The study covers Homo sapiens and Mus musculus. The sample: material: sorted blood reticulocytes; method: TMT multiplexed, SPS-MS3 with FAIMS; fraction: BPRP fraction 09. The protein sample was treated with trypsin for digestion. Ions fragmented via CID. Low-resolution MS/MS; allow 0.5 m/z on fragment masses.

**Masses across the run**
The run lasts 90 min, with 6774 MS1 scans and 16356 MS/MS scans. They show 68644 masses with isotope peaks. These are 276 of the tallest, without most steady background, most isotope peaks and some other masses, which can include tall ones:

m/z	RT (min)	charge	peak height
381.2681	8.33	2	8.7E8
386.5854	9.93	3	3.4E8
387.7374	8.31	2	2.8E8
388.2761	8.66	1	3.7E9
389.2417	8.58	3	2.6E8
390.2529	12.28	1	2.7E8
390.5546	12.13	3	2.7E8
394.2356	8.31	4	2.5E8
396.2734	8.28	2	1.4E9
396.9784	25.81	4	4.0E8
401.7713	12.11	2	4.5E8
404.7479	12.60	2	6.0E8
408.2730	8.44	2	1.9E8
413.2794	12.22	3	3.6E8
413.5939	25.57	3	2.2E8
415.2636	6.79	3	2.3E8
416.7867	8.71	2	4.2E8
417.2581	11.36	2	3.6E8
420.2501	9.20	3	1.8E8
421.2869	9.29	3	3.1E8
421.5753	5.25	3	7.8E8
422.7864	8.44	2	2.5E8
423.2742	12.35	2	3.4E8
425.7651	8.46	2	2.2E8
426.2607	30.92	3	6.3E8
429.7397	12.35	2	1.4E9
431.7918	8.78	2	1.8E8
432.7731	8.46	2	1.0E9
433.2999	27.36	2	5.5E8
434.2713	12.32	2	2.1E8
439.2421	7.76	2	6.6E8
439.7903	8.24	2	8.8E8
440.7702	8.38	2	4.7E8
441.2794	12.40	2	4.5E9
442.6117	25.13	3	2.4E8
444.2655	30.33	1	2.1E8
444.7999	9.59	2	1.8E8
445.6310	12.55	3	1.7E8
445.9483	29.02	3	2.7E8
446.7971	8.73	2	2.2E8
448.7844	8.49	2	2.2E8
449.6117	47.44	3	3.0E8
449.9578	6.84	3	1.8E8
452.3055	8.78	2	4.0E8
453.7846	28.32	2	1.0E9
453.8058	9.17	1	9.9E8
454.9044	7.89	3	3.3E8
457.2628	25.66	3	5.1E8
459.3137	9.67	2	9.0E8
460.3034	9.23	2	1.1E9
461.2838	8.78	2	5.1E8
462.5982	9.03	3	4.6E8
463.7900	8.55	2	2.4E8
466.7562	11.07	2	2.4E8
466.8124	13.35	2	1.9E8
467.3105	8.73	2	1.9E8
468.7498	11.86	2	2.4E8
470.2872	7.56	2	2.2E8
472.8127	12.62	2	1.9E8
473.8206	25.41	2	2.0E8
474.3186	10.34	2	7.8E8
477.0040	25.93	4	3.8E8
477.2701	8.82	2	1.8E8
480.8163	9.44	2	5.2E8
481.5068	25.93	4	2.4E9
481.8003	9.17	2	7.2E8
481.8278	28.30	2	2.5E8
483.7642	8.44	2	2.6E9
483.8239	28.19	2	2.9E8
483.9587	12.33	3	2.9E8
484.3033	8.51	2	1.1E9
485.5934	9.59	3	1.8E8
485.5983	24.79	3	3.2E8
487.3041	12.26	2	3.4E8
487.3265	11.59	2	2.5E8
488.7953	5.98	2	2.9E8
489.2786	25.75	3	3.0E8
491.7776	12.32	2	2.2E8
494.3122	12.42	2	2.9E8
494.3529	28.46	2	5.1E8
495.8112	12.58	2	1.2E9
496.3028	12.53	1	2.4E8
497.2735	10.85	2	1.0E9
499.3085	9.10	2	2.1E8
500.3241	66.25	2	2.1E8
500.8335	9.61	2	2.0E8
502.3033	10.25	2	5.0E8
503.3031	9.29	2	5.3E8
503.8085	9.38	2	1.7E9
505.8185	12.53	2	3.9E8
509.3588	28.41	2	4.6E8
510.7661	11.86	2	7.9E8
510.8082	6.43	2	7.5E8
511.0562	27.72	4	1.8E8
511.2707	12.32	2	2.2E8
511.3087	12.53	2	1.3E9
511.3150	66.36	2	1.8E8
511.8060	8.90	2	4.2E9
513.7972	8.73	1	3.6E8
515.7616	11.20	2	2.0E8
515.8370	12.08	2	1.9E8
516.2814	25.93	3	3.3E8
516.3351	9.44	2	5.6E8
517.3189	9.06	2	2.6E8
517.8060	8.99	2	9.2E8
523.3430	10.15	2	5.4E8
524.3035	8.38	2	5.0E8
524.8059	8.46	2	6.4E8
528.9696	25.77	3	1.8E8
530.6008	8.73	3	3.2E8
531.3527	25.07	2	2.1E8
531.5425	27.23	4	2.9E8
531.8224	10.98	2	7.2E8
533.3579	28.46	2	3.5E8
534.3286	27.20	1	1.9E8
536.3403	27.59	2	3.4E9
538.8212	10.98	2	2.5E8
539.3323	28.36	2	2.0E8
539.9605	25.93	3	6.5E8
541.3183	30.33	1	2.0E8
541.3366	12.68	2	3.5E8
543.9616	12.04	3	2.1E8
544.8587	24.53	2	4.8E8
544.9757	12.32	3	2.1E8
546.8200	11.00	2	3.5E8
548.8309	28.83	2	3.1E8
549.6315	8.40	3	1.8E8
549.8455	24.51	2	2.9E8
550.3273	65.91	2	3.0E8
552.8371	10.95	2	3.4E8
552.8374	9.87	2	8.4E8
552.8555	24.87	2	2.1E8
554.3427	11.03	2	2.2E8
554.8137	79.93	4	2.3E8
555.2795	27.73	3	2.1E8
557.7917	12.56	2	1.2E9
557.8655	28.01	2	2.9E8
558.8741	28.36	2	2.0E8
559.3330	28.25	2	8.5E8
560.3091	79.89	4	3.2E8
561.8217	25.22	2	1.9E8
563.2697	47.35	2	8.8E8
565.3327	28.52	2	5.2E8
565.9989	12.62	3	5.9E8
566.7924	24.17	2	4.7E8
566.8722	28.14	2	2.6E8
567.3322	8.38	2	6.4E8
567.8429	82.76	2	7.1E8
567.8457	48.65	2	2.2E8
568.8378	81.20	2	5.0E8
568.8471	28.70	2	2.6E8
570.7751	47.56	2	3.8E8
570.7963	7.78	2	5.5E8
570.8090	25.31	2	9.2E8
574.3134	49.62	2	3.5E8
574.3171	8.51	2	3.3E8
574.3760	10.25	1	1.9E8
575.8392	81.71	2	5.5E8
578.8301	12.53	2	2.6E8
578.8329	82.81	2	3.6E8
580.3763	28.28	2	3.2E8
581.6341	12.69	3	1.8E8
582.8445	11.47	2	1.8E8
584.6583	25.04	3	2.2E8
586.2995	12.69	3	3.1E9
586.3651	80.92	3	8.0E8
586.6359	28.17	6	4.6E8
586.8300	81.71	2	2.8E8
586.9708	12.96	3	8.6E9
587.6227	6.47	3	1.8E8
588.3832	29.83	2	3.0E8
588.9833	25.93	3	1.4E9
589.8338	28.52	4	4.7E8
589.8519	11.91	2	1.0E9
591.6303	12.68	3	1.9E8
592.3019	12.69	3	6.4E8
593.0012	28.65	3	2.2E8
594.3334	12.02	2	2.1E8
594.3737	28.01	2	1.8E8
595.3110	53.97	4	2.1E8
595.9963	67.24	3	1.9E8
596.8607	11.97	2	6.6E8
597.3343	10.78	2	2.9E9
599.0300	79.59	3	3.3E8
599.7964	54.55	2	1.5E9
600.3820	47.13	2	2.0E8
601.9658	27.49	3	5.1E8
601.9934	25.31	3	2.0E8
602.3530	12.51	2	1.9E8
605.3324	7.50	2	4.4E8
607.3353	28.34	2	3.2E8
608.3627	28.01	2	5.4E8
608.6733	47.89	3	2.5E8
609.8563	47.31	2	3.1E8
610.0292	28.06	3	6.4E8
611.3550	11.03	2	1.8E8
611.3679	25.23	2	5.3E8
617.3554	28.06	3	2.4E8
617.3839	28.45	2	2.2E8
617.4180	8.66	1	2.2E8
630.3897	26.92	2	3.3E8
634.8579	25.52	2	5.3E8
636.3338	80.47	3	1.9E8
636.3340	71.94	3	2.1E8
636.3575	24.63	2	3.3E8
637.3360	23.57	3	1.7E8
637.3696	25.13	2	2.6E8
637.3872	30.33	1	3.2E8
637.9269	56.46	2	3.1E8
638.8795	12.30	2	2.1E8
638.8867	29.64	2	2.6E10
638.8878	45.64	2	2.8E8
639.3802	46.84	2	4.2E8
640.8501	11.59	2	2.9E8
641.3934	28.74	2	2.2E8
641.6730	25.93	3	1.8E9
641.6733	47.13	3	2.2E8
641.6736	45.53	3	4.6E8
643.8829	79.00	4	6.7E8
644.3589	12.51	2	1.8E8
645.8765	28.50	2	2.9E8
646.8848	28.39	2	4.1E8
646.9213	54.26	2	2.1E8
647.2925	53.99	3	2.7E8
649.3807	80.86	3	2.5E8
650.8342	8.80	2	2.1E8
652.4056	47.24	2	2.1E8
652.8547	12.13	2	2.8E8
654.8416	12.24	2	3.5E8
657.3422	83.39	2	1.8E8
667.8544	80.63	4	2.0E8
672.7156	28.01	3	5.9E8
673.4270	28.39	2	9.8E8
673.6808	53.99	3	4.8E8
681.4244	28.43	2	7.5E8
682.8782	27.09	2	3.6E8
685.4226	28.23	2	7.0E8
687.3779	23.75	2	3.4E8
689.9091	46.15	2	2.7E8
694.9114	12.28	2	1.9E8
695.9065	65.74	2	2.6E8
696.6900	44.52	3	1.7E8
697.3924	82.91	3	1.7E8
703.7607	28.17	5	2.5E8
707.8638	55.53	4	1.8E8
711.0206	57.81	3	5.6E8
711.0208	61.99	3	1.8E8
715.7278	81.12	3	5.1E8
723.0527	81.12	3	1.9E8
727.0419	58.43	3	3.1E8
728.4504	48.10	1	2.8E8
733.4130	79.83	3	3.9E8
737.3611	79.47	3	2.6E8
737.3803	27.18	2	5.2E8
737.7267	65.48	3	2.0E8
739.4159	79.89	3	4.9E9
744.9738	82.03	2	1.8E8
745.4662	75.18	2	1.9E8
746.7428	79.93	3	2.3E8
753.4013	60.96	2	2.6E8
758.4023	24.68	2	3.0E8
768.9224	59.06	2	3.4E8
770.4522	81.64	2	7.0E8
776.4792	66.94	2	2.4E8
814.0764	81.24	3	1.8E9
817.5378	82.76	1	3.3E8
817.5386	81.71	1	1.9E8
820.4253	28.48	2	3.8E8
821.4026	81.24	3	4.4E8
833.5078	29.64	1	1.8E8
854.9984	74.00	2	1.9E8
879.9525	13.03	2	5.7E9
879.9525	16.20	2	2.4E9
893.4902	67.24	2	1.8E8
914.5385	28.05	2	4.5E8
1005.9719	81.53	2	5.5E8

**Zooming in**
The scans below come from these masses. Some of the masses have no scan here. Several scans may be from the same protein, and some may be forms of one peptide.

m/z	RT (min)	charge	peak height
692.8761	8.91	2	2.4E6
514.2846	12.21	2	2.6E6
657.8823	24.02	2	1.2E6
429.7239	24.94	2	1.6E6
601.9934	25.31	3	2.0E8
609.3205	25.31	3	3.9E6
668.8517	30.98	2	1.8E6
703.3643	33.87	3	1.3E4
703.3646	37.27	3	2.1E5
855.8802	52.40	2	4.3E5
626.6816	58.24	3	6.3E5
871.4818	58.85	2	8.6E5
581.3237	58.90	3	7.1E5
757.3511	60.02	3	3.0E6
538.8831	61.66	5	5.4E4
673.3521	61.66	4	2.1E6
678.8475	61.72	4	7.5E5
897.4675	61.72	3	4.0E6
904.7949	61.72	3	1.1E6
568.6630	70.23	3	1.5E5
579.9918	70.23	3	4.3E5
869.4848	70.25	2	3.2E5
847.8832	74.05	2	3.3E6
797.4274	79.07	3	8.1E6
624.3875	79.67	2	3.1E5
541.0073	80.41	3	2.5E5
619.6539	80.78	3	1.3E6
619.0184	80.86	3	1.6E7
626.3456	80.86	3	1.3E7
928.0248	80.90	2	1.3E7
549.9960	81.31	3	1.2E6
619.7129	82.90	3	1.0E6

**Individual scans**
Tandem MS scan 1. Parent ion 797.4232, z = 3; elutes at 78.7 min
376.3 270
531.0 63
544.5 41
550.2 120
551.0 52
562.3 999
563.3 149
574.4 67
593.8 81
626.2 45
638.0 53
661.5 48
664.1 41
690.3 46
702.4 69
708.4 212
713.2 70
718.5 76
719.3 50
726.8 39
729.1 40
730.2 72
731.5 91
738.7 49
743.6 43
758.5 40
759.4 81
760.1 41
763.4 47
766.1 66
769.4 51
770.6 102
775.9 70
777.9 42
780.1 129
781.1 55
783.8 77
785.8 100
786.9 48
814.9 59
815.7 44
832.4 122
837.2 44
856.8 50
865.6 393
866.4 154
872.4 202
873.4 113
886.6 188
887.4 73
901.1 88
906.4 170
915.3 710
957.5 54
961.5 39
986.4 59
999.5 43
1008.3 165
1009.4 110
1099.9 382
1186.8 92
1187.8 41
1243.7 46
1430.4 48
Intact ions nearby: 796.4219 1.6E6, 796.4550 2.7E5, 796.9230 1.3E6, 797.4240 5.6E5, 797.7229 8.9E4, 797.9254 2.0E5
What each peak is:
y1: 376.3
y2: 562.3
y3: 661.5
y4: 718.5
y5: 832.4
y6: 961.5
y7++: 574.4
y11++: 760.1
b5: 759.4
b6: 872.4
b7: 986.4
b8++: 550.2
b10: 1243.7
b12++: 780.1
b14++: 865.6
b15++: 915.3
b16++: 1008.3
b9++ or y8-H2O++: 593.8
y2 iso1: 563.3
Assignment: (tmt)-VSDNNINISGWENGVWK(tmt)
Estimated confidence: very strong, 99%

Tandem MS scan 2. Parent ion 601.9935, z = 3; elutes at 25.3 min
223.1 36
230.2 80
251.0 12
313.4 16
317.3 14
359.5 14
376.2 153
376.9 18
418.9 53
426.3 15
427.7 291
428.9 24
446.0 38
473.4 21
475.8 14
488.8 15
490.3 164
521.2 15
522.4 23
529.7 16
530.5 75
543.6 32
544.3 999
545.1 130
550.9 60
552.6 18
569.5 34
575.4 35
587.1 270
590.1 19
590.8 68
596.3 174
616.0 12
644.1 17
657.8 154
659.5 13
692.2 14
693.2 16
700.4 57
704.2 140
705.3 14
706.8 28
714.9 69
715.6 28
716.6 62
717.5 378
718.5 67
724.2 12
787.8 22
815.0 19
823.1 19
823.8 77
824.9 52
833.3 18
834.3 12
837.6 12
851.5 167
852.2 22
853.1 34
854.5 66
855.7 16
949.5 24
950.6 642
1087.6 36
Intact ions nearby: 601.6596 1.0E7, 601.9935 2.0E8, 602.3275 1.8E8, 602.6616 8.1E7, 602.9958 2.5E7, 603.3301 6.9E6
What each peak is:
y1: 376.2
y2: 490.3
y4: 717.5
y5: 854.5
y5++: 427.7
y7++: 550.9
b3: 575.4
b4: 704.2
b5: 851.5
b6: 950.6
b7: 1087.6
b7++: 544.3
b9++: 657.8
b10++: 714.9
y2-NH3: 473.4
y4-NH3: 700.4
parent-H2O+++: 596.3
b4 iso1: 705.3
y4 iso1: 718.5
Assignment: (tmt)-SEEEFVHINNK(tmt)
Estimated confidence: very strong, 99%

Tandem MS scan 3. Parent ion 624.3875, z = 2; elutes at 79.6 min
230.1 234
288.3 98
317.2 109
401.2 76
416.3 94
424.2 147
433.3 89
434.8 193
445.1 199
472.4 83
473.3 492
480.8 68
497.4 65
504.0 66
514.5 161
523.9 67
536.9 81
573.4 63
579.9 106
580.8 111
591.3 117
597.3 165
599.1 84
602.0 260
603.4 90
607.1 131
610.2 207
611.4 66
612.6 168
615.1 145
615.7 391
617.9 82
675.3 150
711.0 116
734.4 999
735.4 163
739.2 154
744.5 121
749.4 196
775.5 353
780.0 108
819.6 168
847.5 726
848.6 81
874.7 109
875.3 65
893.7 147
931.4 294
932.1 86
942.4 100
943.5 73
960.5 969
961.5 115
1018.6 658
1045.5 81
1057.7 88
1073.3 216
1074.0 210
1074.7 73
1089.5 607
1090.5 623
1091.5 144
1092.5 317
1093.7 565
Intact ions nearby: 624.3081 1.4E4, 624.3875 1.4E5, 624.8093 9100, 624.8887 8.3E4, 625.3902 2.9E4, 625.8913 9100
What each peak is:
y2: 288.3
y3: 401.2
y4: 514.5
y6: 775.5
y7: 874.7
y8: 931.4
b1: 317.2
b3: 473.3
b5: 734.4
b6: 847.5
b7: 960.5
y4-NH3: 497.4
parent-H2O++: 615.7
b5 iso1: 735.4
b6 iso1: 848.6
b7 iso1: 961.5
Assignment: (tmt)-SGVFNILIR
Estimated confidence: very strong, 99%

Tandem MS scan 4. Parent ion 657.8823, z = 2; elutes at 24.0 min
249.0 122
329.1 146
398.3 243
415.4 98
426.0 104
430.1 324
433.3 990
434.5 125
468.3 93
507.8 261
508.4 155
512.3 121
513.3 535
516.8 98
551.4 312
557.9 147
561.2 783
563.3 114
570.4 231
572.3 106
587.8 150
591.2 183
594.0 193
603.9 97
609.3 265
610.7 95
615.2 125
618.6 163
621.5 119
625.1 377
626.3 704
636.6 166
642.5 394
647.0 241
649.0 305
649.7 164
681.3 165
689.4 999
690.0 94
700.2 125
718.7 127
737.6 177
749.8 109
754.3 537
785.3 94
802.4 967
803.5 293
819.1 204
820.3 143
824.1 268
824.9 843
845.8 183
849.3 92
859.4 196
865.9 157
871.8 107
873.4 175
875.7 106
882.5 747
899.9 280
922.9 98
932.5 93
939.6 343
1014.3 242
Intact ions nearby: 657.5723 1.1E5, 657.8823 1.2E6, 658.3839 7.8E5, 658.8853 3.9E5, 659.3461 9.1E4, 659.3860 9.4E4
What each peak is:
y2: 433.3
y3: 561.2
y4: 689.4
y5: 802.4
y6: 873.4
y8++: 551.4
b3: 329.1
b5: 513.3
b6: 626.3
b7: 754.3
b8: 882.5
b9: 939.6
b6-NH3: 609.3
parent-H2O++: 649.0
y5 iso1: 803.5
Assignment: NVDLAIQQGK(tmt)
Estimated confidence: very strong, 99%

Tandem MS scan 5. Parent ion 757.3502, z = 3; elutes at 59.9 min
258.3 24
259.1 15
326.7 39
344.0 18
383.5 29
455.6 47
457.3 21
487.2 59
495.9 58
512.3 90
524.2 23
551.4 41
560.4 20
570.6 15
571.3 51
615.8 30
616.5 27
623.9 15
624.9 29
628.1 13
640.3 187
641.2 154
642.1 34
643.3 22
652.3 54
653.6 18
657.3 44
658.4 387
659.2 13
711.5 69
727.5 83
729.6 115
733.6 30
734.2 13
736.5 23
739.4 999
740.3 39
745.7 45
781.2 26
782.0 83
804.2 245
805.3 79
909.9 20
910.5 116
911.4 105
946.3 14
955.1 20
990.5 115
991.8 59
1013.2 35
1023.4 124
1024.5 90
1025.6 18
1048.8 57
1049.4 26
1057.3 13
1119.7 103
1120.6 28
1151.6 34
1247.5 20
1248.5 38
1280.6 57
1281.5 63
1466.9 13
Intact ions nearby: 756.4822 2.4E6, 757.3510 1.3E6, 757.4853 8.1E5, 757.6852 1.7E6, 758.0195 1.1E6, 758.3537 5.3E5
What each peak is:
y4: 512.3
y6: 804.2
y7: 990.5
y7++: 495.9
y8: 1119.7
y8++: 560.4
y9: 1247.5
b2: 524.2
b3: 652.3
b4: 781.2
b5: 910.5
b6: 1023.4
b7: 1151.6
b8: 1280.6
b13++: 1013.2
b14++: 1048.8
y8-H2O++: 551.4
y6 iso1: 805.3
b6 iso1: 1024.5
y8 iso1: 1120.6
Assignment: (tmt)-MYQEEIQEWYEEHAR
Estimated confidence: very strong, 99%

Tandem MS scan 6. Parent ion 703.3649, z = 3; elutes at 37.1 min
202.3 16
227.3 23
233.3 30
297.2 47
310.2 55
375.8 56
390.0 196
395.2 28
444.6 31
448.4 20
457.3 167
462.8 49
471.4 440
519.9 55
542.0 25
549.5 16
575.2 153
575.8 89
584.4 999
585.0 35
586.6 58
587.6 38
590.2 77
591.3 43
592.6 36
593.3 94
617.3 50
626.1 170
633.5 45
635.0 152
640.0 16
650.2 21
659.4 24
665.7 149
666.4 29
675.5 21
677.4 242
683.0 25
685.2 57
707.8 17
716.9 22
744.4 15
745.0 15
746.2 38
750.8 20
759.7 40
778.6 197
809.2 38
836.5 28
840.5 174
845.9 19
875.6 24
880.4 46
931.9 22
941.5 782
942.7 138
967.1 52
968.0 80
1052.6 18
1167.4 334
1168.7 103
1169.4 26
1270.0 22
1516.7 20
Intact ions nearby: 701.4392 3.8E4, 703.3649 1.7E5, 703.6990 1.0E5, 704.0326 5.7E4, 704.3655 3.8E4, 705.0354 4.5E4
What each peak is:
y5: 590.2
y6: 677.4
y7: 840.5
y10: 1167.4
y11++: 665.7
b3: 593.3
b3++: 297.2
b4: 650.2
b5: 778.6
b5++: 390.0
b7++: 519.9
b9++: 635.0
b13++: 875.6
b14++: 931.9
y6-H2O: 659.4
b9-H2O++: 626.1
b11-H2O++: 750.8
y8++ or b6++: 471.4
y10++ or b8++: 584.4
y8 or b6: 941.5
Assignment: (tmt)-HLIGQYPETYSAC(cam)IAR
Estimated confidence: very strong, 99%

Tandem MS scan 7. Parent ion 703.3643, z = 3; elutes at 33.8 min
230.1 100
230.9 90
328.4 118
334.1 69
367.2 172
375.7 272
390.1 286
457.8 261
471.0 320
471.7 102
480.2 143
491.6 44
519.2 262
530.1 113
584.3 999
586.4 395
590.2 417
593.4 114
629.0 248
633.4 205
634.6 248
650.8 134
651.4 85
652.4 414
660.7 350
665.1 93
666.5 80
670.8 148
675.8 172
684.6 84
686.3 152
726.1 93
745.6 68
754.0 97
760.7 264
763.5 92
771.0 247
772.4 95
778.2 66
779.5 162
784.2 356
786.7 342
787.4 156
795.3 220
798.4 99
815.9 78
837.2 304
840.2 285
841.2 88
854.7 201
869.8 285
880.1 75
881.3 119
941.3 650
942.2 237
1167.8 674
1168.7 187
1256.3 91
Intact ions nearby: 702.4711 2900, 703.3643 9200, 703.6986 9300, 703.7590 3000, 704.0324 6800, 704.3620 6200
The same precursor as scan 6, but 3 min earlier. Recurring here: scan 6's b3, b5, b9++, y5 and y7.
What each peak is:
y4: 519.2
y5: 590.2
y7: 840.2
y8: 941.3
y8++: 471.0
b1: 367.2
b2: 480.2
b3: 593.4
b5: 778.2
b9++: 634.6
b12++: 795.3
y10++ or b8++: 584.3
y7 iso1: 841.2
y8 iso1: 942.2
Assignment: (tmt)-HLIGQYPETYSAC(cam)IAR
Estimated confidence: very strong, 99%

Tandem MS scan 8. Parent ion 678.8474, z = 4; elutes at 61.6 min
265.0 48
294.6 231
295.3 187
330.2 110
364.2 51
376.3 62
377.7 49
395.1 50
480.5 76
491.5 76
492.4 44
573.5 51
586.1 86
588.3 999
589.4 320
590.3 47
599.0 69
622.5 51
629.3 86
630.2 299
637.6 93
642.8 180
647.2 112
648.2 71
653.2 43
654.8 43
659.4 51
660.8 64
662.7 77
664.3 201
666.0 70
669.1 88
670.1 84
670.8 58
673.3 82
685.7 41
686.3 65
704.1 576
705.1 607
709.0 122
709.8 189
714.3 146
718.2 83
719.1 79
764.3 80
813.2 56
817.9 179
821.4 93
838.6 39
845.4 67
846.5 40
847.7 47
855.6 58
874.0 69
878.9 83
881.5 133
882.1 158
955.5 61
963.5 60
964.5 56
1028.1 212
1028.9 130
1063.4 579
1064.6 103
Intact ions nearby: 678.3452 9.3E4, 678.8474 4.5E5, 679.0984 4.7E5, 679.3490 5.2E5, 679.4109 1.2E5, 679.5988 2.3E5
What each peak is:
y1: 376.3
y3: 588.3
y3++: 294.6
y4: 659.4
y4++: 330.2
y9++: 664.3
y11++: 764.3
y12++: 821.4
b5: 714.3
b6: 845.4
b10++: 629.3
b13++: 817.9
b14++: 881.5
b17++: 1063.4
y3 iso1: 589.4
b6 iso1: 846.5
Assignment: (tmt)-TLAQAMLNNAQPEQYEAPDK(tmt), carrying a sodium ion in place of a proton (+21.982 Da) at an undetermined site
Estimated confidence: strong, 90%

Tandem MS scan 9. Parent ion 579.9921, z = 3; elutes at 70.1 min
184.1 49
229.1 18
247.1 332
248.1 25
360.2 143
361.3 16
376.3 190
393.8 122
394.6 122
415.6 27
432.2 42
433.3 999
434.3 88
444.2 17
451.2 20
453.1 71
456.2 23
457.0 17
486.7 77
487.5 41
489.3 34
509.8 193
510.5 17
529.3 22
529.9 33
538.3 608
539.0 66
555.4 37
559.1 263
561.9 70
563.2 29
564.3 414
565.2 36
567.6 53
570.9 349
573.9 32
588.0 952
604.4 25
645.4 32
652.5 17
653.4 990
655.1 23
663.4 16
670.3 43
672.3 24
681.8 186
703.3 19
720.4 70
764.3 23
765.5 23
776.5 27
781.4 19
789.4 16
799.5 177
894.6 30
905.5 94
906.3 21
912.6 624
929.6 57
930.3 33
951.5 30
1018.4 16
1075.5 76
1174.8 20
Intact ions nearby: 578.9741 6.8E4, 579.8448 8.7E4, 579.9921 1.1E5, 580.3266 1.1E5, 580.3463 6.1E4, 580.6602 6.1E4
What each peak is:
y1: 376.3
y2: 433.3
y3: 564.3
y4: 663.4
y5: 720.4
b3: 563.2
b5: 776.5
b6: 905.5
b7++: 509.8
b8: 1075.5
b8++: 538.3
b9++: 588.0
b11++: 681.8
y4-H2O: 645.4
b8-H2O++: 529.3
y3 iso1: 565.2
b6 iso1: 906.3
Assignment: (tmt)-GFENVELGVMGK(tmt)
Estimated confidence: very strong, 99%

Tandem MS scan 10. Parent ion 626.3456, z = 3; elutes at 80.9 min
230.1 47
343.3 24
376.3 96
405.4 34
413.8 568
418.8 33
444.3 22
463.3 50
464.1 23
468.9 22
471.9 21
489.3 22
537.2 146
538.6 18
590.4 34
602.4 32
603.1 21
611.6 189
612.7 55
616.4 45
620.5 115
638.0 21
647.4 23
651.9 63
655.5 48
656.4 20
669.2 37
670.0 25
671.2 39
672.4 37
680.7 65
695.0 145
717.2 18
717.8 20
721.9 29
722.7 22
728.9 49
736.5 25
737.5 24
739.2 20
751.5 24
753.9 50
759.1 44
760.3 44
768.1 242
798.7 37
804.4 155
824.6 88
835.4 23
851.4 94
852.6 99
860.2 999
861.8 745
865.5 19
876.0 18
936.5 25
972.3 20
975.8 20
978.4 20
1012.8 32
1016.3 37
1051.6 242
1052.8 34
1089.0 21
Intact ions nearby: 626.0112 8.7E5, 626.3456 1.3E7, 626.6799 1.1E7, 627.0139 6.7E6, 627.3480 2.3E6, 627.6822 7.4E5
What each peak is:
y1: 376.3
y2: 489.3
y5: 804.4
y9++: 651.9
y11++: 768.1
b1: 343.3
b2: 444.3
b5: 835.4
b6: 936.5
b6++: 468.9
b7++: 537.2
b9++: 638.0
b10++: 695.0
b11++: 751.5
parent-H2O+++: 620.5
Assignment: (tmt)-LTMFLTDSNNIK(tmt) with a sodium ion in place of a proton (+21.982 Da); the site is not settled
Estimated confidence: weak, 40%

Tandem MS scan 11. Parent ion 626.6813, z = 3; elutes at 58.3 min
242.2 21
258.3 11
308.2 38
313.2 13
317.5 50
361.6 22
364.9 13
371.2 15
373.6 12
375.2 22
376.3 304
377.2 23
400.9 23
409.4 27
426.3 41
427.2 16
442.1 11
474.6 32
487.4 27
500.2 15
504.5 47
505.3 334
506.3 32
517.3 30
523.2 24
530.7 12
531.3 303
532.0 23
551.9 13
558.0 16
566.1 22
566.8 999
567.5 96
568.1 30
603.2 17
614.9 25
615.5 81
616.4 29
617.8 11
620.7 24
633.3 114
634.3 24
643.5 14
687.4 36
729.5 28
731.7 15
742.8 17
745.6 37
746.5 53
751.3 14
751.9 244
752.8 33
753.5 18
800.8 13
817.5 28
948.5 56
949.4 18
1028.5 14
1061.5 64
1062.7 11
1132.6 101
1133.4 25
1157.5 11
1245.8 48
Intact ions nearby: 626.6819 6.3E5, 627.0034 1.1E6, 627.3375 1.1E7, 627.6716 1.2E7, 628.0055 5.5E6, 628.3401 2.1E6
What each peak is:
y1: 376.3
y2: 505.3
y3: 633.3
y3++: 317.5
y4: 746.5
y5: 817.5
y5++: 409.4
b6: 948.5
b7: 1061.5
b7++: 531.3
b8: 1132.6
b8++: 566.8
b9: 1245.8
b10++: 687.4
y2-H2O: 487.4
y3-H2O: 615.5
y4-NH3: 729.5
y1 iso1: 377.2
y2 iso1: 506.3
y3 iso1: 634.3
b6 iso1: 949.4
b8 iso1: 1133.4
Assignment: (tmt)-EIMSEEIALQEK(tmt)
Estimated confidence: very strong, 99%

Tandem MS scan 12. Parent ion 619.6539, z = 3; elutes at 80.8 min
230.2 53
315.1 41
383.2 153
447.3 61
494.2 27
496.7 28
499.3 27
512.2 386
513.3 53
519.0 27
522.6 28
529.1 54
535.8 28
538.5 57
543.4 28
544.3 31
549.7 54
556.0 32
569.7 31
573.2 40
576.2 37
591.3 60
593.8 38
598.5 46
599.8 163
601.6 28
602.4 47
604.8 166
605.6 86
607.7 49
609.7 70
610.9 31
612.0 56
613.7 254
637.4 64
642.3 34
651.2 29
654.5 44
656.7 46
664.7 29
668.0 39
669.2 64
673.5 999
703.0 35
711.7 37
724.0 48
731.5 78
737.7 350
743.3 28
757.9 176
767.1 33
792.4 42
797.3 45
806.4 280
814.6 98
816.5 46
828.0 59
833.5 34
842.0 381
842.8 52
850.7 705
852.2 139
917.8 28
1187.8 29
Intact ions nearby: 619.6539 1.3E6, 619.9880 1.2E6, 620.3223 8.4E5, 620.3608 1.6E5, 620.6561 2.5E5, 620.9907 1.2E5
What each peak is:
y3: 383.2
y4: 512.2
y14++: 757.9
b3: 499.3
b6: 816.5
b10++: 604.8
b11++: 673.5
b12++: 737.7
b13++: 806.4
b14++: 842.0
y4-H2O: 494.2
a1: 315.1
parent-H2O+++: 613.7
y4 iso1: 513.3
Assignment: (tmt)-LGVLGFFSTGDEHAR and a sodium ion in place of a proton (+21.982 Da), position not fixed by the fragments
Estimated confidence: strong, 90%

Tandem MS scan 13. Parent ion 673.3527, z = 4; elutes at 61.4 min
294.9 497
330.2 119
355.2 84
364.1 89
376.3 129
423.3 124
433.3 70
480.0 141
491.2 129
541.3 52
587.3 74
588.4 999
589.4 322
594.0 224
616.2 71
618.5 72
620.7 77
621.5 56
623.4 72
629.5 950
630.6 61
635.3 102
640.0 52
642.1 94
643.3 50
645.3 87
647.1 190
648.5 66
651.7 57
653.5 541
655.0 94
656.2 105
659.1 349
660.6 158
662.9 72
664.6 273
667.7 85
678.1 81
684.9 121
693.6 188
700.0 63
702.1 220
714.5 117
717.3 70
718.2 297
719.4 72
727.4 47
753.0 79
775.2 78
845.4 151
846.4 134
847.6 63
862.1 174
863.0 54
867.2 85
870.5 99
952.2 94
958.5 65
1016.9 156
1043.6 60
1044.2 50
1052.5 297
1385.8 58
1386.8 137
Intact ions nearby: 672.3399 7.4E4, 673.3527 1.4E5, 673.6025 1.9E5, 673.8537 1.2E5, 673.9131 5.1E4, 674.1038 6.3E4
Compared with scan 8, this peptide measures about 21.98 Da lighter. The peaks in common include that scan's b5, b6, b10++, y1, y3, y3++, y4 and y4++. Moved by the same mass, divided by the ion's charge: that scan's b14++ to 870.5, b17++ to 1052.5, y9++ to 653.5, y11++ to 753.0.
What each peak is:
y1: 376.3
y2: 491.2
y3: 588.4
y3++: 294.9
y4: 659.1
y4++: 330.2
y9++: 653.5
y10++: 717.3
y11++: 753.0
y13++: 867.2
b5: 714.5
b6: 845.4
b6++: 423.3
b7: 958.5
b9++: 594.0
b10++: 629.5
b11: 1385.8
b11++: 693.6
b14++: 870.5
b15++: 952.2
b16++: 1016.9
b17++: 1052.5
y3 iso1: 589.4
Assignment: (tmt)-TLAQAMLNNAQPEQYEAPDK(tmt)
Estimated confidence: very strong, 99%

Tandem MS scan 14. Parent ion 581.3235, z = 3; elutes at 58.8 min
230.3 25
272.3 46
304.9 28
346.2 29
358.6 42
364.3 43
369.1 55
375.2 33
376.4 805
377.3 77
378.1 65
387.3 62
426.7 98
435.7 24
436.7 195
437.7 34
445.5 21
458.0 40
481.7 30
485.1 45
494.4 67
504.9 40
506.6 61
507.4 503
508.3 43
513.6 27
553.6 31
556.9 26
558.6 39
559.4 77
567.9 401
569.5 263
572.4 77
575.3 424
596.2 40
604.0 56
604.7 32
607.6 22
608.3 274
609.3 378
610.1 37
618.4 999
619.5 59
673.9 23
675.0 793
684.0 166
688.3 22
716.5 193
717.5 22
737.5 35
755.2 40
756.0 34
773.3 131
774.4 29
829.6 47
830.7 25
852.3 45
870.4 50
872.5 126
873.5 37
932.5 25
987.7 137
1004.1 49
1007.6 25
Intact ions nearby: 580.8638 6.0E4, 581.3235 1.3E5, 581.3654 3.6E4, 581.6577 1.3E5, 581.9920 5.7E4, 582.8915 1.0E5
What each peak is:
y1: 376.4
y2: 507.4
y3: 608.3
y5: 870.4
b5: 716.5
b6: 773.3
b7: 872.5
b7++: 436.7
b8: 987.7
b9++: 567.9
b10++: 618.4
y4-H2O: 737.5
b10-H2O++: 609.3
b11-H2O++: 675.0
b11++ or y11-H2O++: 684.0
parent-H2O+++: 575.3
y1 iso1: 377.3
y2 iso1: 508.3
b5 iso1: 717.5
b6 iso1: 774.4
b7 iso1: 873.5
Assignment: (tmt)-QGSTIGVDFTMK(tmt)
Estimated confidence: very strong, 99%

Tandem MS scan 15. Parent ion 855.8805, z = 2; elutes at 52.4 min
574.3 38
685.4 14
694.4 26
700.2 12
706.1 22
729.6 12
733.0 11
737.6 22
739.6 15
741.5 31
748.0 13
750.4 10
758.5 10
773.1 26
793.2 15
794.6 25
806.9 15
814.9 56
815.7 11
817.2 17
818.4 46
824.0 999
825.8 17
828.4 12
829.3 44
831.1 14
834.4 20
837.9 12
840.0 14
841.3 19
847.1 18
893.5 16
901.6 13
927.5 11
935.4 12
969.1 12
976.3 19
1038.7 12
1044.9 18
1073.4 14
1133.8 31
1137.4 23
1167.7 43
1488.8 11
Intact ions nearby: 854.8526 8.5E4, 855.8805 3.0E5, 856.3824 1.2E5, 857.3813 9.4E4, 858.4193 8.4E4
What each peak is:
y5: 574.3
b5: 818.4
b8: 1137.4
Assignment: (tmt)-TVC(cam)VEM(ox)GDVESAF with a sodium ion in place of a proton (+21.982 Da) (unlocalised)
Estimated confidence: weak, 40%

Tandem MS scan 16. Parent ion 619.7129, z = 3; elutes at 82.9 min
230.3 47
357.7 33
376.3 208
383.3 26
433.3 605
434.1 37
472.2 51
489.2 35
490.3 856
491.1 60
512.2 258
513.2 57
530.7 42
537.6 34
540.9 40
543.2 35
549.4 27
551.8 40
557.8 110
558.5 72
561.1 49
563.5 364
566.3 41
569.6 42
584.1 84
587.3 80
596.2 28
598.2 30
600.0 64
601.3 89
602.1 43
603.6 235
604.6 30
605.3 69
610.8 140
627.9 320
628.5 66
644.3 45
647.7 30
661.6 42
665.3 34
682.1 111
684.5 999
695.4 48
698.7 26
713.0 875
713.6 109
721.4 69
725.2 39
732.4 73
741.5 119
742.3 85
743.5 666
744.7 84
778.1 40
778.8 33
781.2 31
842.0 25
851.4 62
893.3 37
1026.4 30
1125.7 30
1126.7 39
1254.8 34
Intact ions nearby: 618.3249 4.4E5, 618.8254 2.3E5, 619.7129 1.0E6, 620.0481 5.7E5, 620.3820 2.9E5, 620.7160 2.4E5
What each peak is:
y1: 376.3
y2: 433.3
y3: 490.3
y4: 603.6
y8++: 557.8
b5: 743.5
b8: 1125.7
b8++: 563.5
b9: 1254.8
b9++: 627.9
b10++: 684.5
b11++: 713.0
b12++: 741.5
y2 iso1: 434.1
y4 iso1: 604.6
b5 iso1: 744.7
Assignment: (tmt)-SILTVPWVELGGK(tmt)
Estimated confidence: very strong, 99%

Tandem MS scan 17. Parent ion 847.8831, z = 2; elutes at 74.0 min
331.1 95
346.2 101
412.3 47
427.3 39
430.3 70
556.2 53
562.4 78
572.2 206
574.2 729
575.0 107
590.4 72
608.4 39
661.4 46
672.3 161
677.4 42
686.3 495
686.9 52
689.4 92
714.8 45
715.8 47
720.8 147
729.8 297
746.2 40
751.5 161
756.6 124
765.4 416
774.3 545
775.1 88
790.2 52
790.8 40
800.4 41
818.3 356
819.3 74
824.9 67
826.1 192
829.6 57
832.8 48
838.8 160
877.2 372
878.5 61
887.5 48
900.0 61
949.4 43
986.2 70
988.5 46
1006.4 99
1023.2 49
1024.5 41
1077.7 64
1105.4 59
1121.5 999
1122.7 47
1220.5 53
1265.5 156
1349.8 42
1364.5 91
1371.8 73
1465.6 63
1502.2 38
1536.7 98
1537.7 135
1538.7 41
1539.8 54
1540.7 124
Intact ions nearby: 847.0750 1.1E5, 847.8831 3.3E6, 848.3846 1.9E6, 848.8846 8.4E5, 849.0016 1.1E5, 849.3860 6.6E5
What each peak is:
y5: 574.2
y7: 746.2
y8: 877.2
y10: 1105.4
y11: 1265.5
y12: 1364.5
b1: 331.1
b2: 430.3
b4: 689.4
b5: 818.3
b6: 949.4
b8: 1121.5
b9: 1220.5
y5-H2O: 556.2
b2-H2O: 412.3
b3-H2O: 572.2
b4-NH3: 672.3
b5-H2O: 800.4
b7-H2O: 988.5
a3: 562.4
a4: 661.4
b7 or y9: 1006.4
parent-H2O++: 838.8
y5 iso1: 575.0
b5 iso1: 819.3
b8 iso1: 1122.7
Assignment: (tmt)-TVC(cam)VEMGDVESAF, carrying a sodium ion in place of a proton (+21.982 Da) at an undetermined site
Estimated confidence: strong, 90%

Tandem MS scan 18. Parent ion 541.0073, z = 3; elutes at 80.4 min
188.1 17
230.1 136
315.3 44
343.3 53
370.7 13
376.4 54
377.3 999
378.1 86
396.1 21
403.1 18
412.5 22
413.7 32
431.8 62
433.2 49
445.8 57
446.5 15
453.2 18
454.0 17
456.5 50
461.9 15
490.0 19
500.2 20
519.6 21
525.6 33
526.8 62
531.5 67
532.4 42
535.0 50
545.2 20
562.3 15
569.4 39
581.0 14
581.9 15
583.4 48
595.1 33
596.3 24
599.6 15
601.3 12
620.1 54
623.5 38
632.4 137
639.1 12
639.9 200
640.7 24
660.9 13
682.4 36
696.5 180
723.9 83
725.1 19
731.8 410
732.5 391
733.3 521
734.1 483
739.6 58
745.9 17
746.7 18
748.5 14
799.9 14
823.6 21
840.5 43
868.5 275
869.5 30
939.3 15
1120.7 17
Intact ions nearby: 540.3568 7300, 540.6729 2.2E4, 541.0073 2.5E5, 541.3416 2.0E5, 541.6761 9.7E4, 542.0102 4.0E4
What each peak is:
y1: 376.4
y5: 731.8
y9++: 583.4
y10++: 639.9
b1: 343.3
b2: 456.5
b3: 569.4
b4: 682.4
b5: 739.6
b6++: 445.8
b9++: 595.1
b10++: 623.5
a1: 315.3
Assignment: (tmt)-ILLLGEAQVGK(tmt) + a sodium ion in place of a proton (+21.982 Da) (site open)
Estimated confidence: strong, 90%

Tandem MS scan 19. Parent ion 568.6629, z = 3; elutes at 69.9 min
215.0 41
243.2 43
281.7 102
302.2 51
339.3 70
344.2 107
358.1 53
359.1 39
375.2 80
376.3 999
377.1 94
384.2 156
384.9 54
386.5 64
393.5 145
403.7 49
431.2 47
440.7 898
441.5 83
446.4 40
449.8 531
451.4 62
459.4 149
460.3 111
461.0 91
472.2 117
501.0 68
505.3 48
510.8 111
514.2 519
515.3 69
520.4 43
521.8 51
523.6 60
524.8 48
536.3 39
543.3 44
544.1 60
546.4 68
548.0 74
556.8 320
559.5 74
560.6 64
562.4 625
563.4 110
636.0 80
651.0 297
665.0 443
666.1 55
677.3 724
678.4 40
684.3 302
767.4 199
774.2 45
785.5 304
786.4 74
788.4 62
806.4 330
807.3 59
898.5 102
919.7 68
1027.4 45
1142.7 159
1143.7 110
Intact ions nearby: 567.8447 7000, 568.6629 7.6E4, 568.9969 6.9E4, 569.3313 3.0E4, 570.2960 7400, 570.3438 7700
What each peak is:
y1: 376.3
y2: 562.4
y2++: 281.7
y3: 677.3
y3++: 339.3
y4: 806.4
y4++: 403.7
y6++: 510.8
b1: 344.2
b2: 472.2
b4: 684.3
b5: 785.5
b5++: 393.5
b6: 898.5
b6++: 449.8
b7++: 514.2
b8: 1142.7
b9++: 665.0
y4-H2O: 788.4
b5-H2O: 767.4
b5-H2O++: 384.2
b6-H2O++: 440.7
b7-H2O++: 505.3
a3: 543.3
y1 iso1: 377.1
y2 iso1: 563.4
y3 iso1: 678.4
b5 iso1: 786.4
y4 iso1: 807.3
b8 iso1: 1143.7
Assignment: (tmt)-NQVLTLEDWK(tmt)
Estimated confidence: very strong, 99%

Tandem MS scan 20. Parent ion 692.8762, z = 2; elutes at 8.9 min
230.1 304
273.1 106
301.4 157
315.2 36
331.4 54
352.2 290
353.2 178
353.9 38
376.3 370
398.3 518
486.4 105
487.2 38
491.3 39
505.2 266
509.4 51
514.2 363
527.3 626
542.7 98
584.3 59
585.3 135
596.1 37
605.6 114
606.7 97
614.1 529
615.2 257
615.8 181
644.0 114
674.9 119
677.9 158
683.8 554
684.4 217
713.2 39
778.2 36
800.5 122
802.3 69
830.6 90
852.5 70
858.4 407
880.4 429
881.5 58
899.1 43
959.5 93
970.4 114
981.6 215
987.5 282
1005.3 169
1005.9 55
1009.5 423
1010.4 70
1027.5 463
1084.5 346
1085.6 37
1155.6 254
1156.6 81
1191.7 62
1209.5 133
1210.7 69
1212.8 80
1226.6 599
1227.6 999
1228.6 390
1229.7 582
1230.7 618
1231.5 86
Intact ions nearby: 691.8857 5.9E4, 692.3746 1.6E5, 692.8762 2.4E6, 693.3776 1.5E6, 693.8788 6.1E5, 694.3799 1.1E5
What each peak is:
y1: 376.3
y2: 527.3
y4: 713.2
y5: 800.5
y7: 970.4
y8: 1027.5
y8++: 514.2
y9: 1084.5
y9++: 542.7
b4: 486.4
b5: 585.3
b8: 858.4
b9: 1009.5
y2-H2O: 509.4
a1: 273.1
parent-H2O++: 683.8
b4 iso1: 487.2
y9 iso1: 1085.6
Assignment: (tmt)-AGGAVSGEEK(tmt) + a sodium ion in place of a proton (+21.982 Da) (site open)
Estimated confidence: strong, 90%

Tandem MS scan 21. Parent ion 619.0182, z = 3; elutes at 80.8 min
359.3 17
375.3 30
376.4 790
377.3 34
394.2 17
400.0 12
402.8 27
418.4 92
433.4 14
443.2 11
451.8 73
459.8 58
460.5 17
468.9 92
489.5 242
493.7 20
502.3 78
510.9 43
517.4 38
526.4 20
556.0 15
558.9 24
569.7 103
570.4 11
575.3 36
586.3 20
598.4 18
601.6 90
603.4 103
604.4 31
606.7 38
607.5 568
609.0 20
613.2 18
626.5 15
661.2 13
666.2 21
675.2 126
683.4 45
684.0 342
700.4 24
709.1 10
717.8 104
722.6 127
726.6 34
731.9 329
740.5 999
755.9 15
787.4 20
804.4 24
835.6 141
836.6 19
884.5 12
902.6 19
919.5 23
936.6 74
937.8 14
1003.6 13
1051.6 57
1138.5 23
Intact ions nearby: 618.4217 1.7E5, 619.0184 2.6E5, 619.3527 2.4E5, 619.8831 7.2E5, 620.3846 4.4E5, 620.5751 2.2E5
What each peak is:
y1: 376.4
y2: 489.5
y3: 603.4
y4: 717.8
y5: 804.4
y5++: 402.8
y6: 919.5
y7++: 510.9
b3: 575.3
b4: 722.6
b5: 835.6
b5++: 418.4
b6: 936.6
b6++: 468.9
b7: 1051.6
b7++: 526.4
b8: 1138.5
b8++: 569.7
b10++: 684.0
b11++: 740.5
y4-NH3: 700.4
b7-H2O++: 517.4
b10-H2O++: 675.2
b11-H2O++: 731.9
y1 iso1: 377.3
y3 iso1: 604.4
b5 iso1: 836.6
b6 iso1: 937.8
Assignment: (tmt)-LTMFLTDSNNIK(tmt)
Estimated confidence: very strong, 99%

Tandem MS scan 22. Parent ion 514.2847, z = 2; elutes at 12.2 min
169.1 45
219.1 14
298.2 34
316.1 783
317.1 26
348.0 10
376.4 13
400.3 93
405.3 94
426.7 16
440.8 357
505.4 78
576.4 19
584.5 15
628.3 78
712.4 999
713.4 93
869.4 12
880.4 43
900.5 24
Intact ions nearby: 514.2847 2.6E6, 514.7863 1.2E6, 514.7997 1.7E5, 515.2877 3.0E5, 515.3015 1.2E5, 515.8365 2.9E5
What each peak is:
y2: 219.1
y3: 316.1
y6: 628.3
b2: 400.3
b5: 712.4
b7: 880.4
y3-H2O: 298.2
parent-H2O++: 505.4
b5 iso1: 713.4
Assignment: (tmt)-GIPSQPAE
Estimated confidence: very strong, 99%

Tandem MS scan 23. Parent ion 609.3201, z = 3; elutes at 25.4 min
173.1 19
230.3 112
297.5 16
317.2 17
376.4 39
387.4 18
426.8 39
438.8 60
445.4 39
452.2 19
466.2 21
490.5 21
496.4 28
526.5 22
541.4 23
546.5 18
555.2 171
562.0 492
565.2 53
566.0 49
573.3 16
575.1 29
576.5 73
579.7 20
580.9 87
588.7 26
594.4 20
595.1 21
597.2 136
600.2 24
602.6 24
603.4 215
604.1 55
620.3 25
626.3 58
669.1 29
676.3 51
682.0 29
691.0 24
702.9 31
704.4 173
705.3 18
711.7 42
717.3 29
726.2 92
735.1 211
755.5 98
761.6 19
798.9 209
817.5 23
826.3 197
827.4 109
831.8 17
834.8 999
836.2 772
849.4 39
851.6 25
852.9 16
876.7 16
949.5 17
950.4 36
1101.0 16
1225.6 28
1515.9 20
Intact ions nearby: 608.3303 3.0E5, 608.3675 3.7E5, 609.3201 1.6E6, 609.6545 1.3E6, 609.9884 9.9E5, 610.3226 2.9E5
What each peak is: none
Assignment: no peptide assigned

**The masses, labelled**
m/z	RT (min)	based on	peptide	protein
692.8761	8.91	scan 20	(tmt)-AGGAVSGEEK(tmt) plus a sodium ion in place of a proton (+21.982 Da), site not determined	Apeh
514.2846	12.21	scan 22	(tmt)-GIPSQPAE	Osbpl11
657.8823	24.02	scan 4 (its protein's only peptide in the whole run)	NVDLAIQQGK(tmt)	Dmxl1 (rests on one peptide)
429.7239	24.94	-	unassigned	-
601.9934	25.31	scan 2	(tmt)-SEEEFVHINNK(tmt)	Kars1
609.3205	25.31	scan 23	unassigned	-
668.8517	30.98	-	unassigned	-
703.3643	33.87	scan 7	(tmt)-HLIGQYPETYSAC(cam)IAR	Apeh
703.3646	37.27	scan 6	(tmt)-HLIGQYPETYSAC(cam)IAR	Apeh
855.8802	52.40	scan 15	(tmt)-TVC(cam)VEM(ox)GDVESAF plus a sodium ion in place of a proton (+21.982 Da), site not determined (only a guess)	Aldh9a1, if the peptide is right
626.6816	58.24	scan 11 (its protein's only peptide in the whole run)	(tmt)-EIMSEEIALQEK(tmt)	N4bp2 (rests on one peptide)
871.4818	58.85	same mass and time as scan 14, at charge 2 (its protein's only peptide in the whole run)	(tmt)-QGSTIGVDFTMK(tmt)	Rab43 (rests on one peptide)
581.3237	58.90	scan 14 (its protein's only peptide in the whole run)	(tmt)-QGSTIGVDFTMK(tmt)	Rab43 (rests on one peptide)
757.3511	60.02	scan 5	(tmt)-MYQEEIQEWYEEHAR	Tpcn1
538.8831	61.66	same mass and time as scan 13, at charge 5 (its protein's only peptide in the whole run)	(tmt)-TLAQAMLNNAQPEQYEAPDK(tmt)	Tnpo1 (rests on one peptide)
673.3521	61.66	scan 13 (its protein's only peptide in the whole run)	(tmt)-TLAQAMLNNAQPEQYEAPDK(tmt)	Tnpo1 (rests on one peptide)
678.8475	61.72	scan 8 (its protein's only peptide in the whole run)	(tmt)-TLAQAMLNNAQPEQYEAPDK(tmt) + a sodium ion in place of a proton (+21.982 Da) (site open)	Tnpo1 (rests on one peptide)
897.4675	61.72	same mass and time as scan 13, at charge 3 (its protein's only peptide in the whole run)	(tmt)-TLAQAMLNNAQPEQYEAPDK(tmt)	Tnpo1 (rests on one peptide)
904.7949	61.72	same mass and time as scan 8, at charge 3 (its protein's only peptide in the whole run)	(tmt)-TLAQAMLNNAQPEQYEAPDK(tmt) with a sodium ion in place of a proton (+21.982 Da); the site is not settled	Tnpo1 (rests on one peptide)
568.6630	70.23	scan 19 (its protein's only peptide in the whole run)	(tmt)-NQVLTLEDWK(tmt)	Tpmt (rests on one peptide)
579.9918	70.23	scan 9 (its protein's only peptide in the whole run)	(tmt)-GFENVELGVMGK(tmt)	Fam177a1 (rests on one peptide)
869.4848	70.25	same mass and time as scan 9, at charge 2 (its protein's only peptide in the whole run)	(tmt)-GFENVELGVMGK(tmt)	Fam177a1 (rests on one peptide)
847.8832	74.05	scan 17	(tmt)-TVC(cam)VEMGDVESAF plus a sodium ion in place of a proton (+21.982 Da), site not determined	Aldh9a1
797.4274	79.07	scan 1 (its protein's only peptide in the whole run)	(tmt)-VSDNNINISGWENGVWK(tmt)	Ngly1 (rests on one peptide)
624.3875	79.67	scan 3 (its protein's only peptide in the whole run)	(tmt)-SGVFNILIR	Tarbp1 (rests on one peptide)
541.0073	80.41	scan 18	(tmt)-ILLLGEAQVGK(tmt) with a sodium ion in place of a proton (+21.982 Da); the site is not settled	Rhot2
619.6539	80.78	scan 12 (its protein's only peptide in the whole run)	(tmt)-LGVLGFFSTGDEHAR with a sodium ion in place of a proton (+21.982 Da) (unlocalised)	Ces2g (rests on one peptide)
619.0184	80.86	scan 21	(tmt)-LTMFLTDSNNIK(tmt)	Kars1
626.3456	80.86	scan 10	(tmt)-LTMFLTDSNNIK(tmt) and a sodium ion in place of a proton (+21.982 Da), position not fixed by the fragments (only a guess)	Kars1, if the peptide is right
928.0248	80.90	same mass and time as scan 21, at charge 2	(tmt)-LTMFLTDSNNIK(tmt)	Kars1
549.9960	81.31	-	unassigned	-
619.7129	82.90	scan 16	(tmt)-SILTVPWVELGGK(tmt)	Osbpl11 (or a close relative)

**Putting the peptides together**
- Scans 2 and 21: 2 peptides of Lysine--tRNA ligase (Kars1, Q99MN1). These scans cover residues 163-173 and 552-563 of its 595 residues. Scan 10 may belong here too.
- Scans 6, 7 and 20: 2 peptides of Acylamino-acid-releasing enzyme (Apeh, Q8R146). These scans cover residues 109-118 and 595-610 of its 732 residues.
- Scans 16 and 22: 2 peptides of Oxysterol-binding protein-related protein 11 (Osbpl11, Q8CI95). These scans cover residues 579-591 and 744-751 of its 751 residues. 1 of the peptides could also come from a close relative.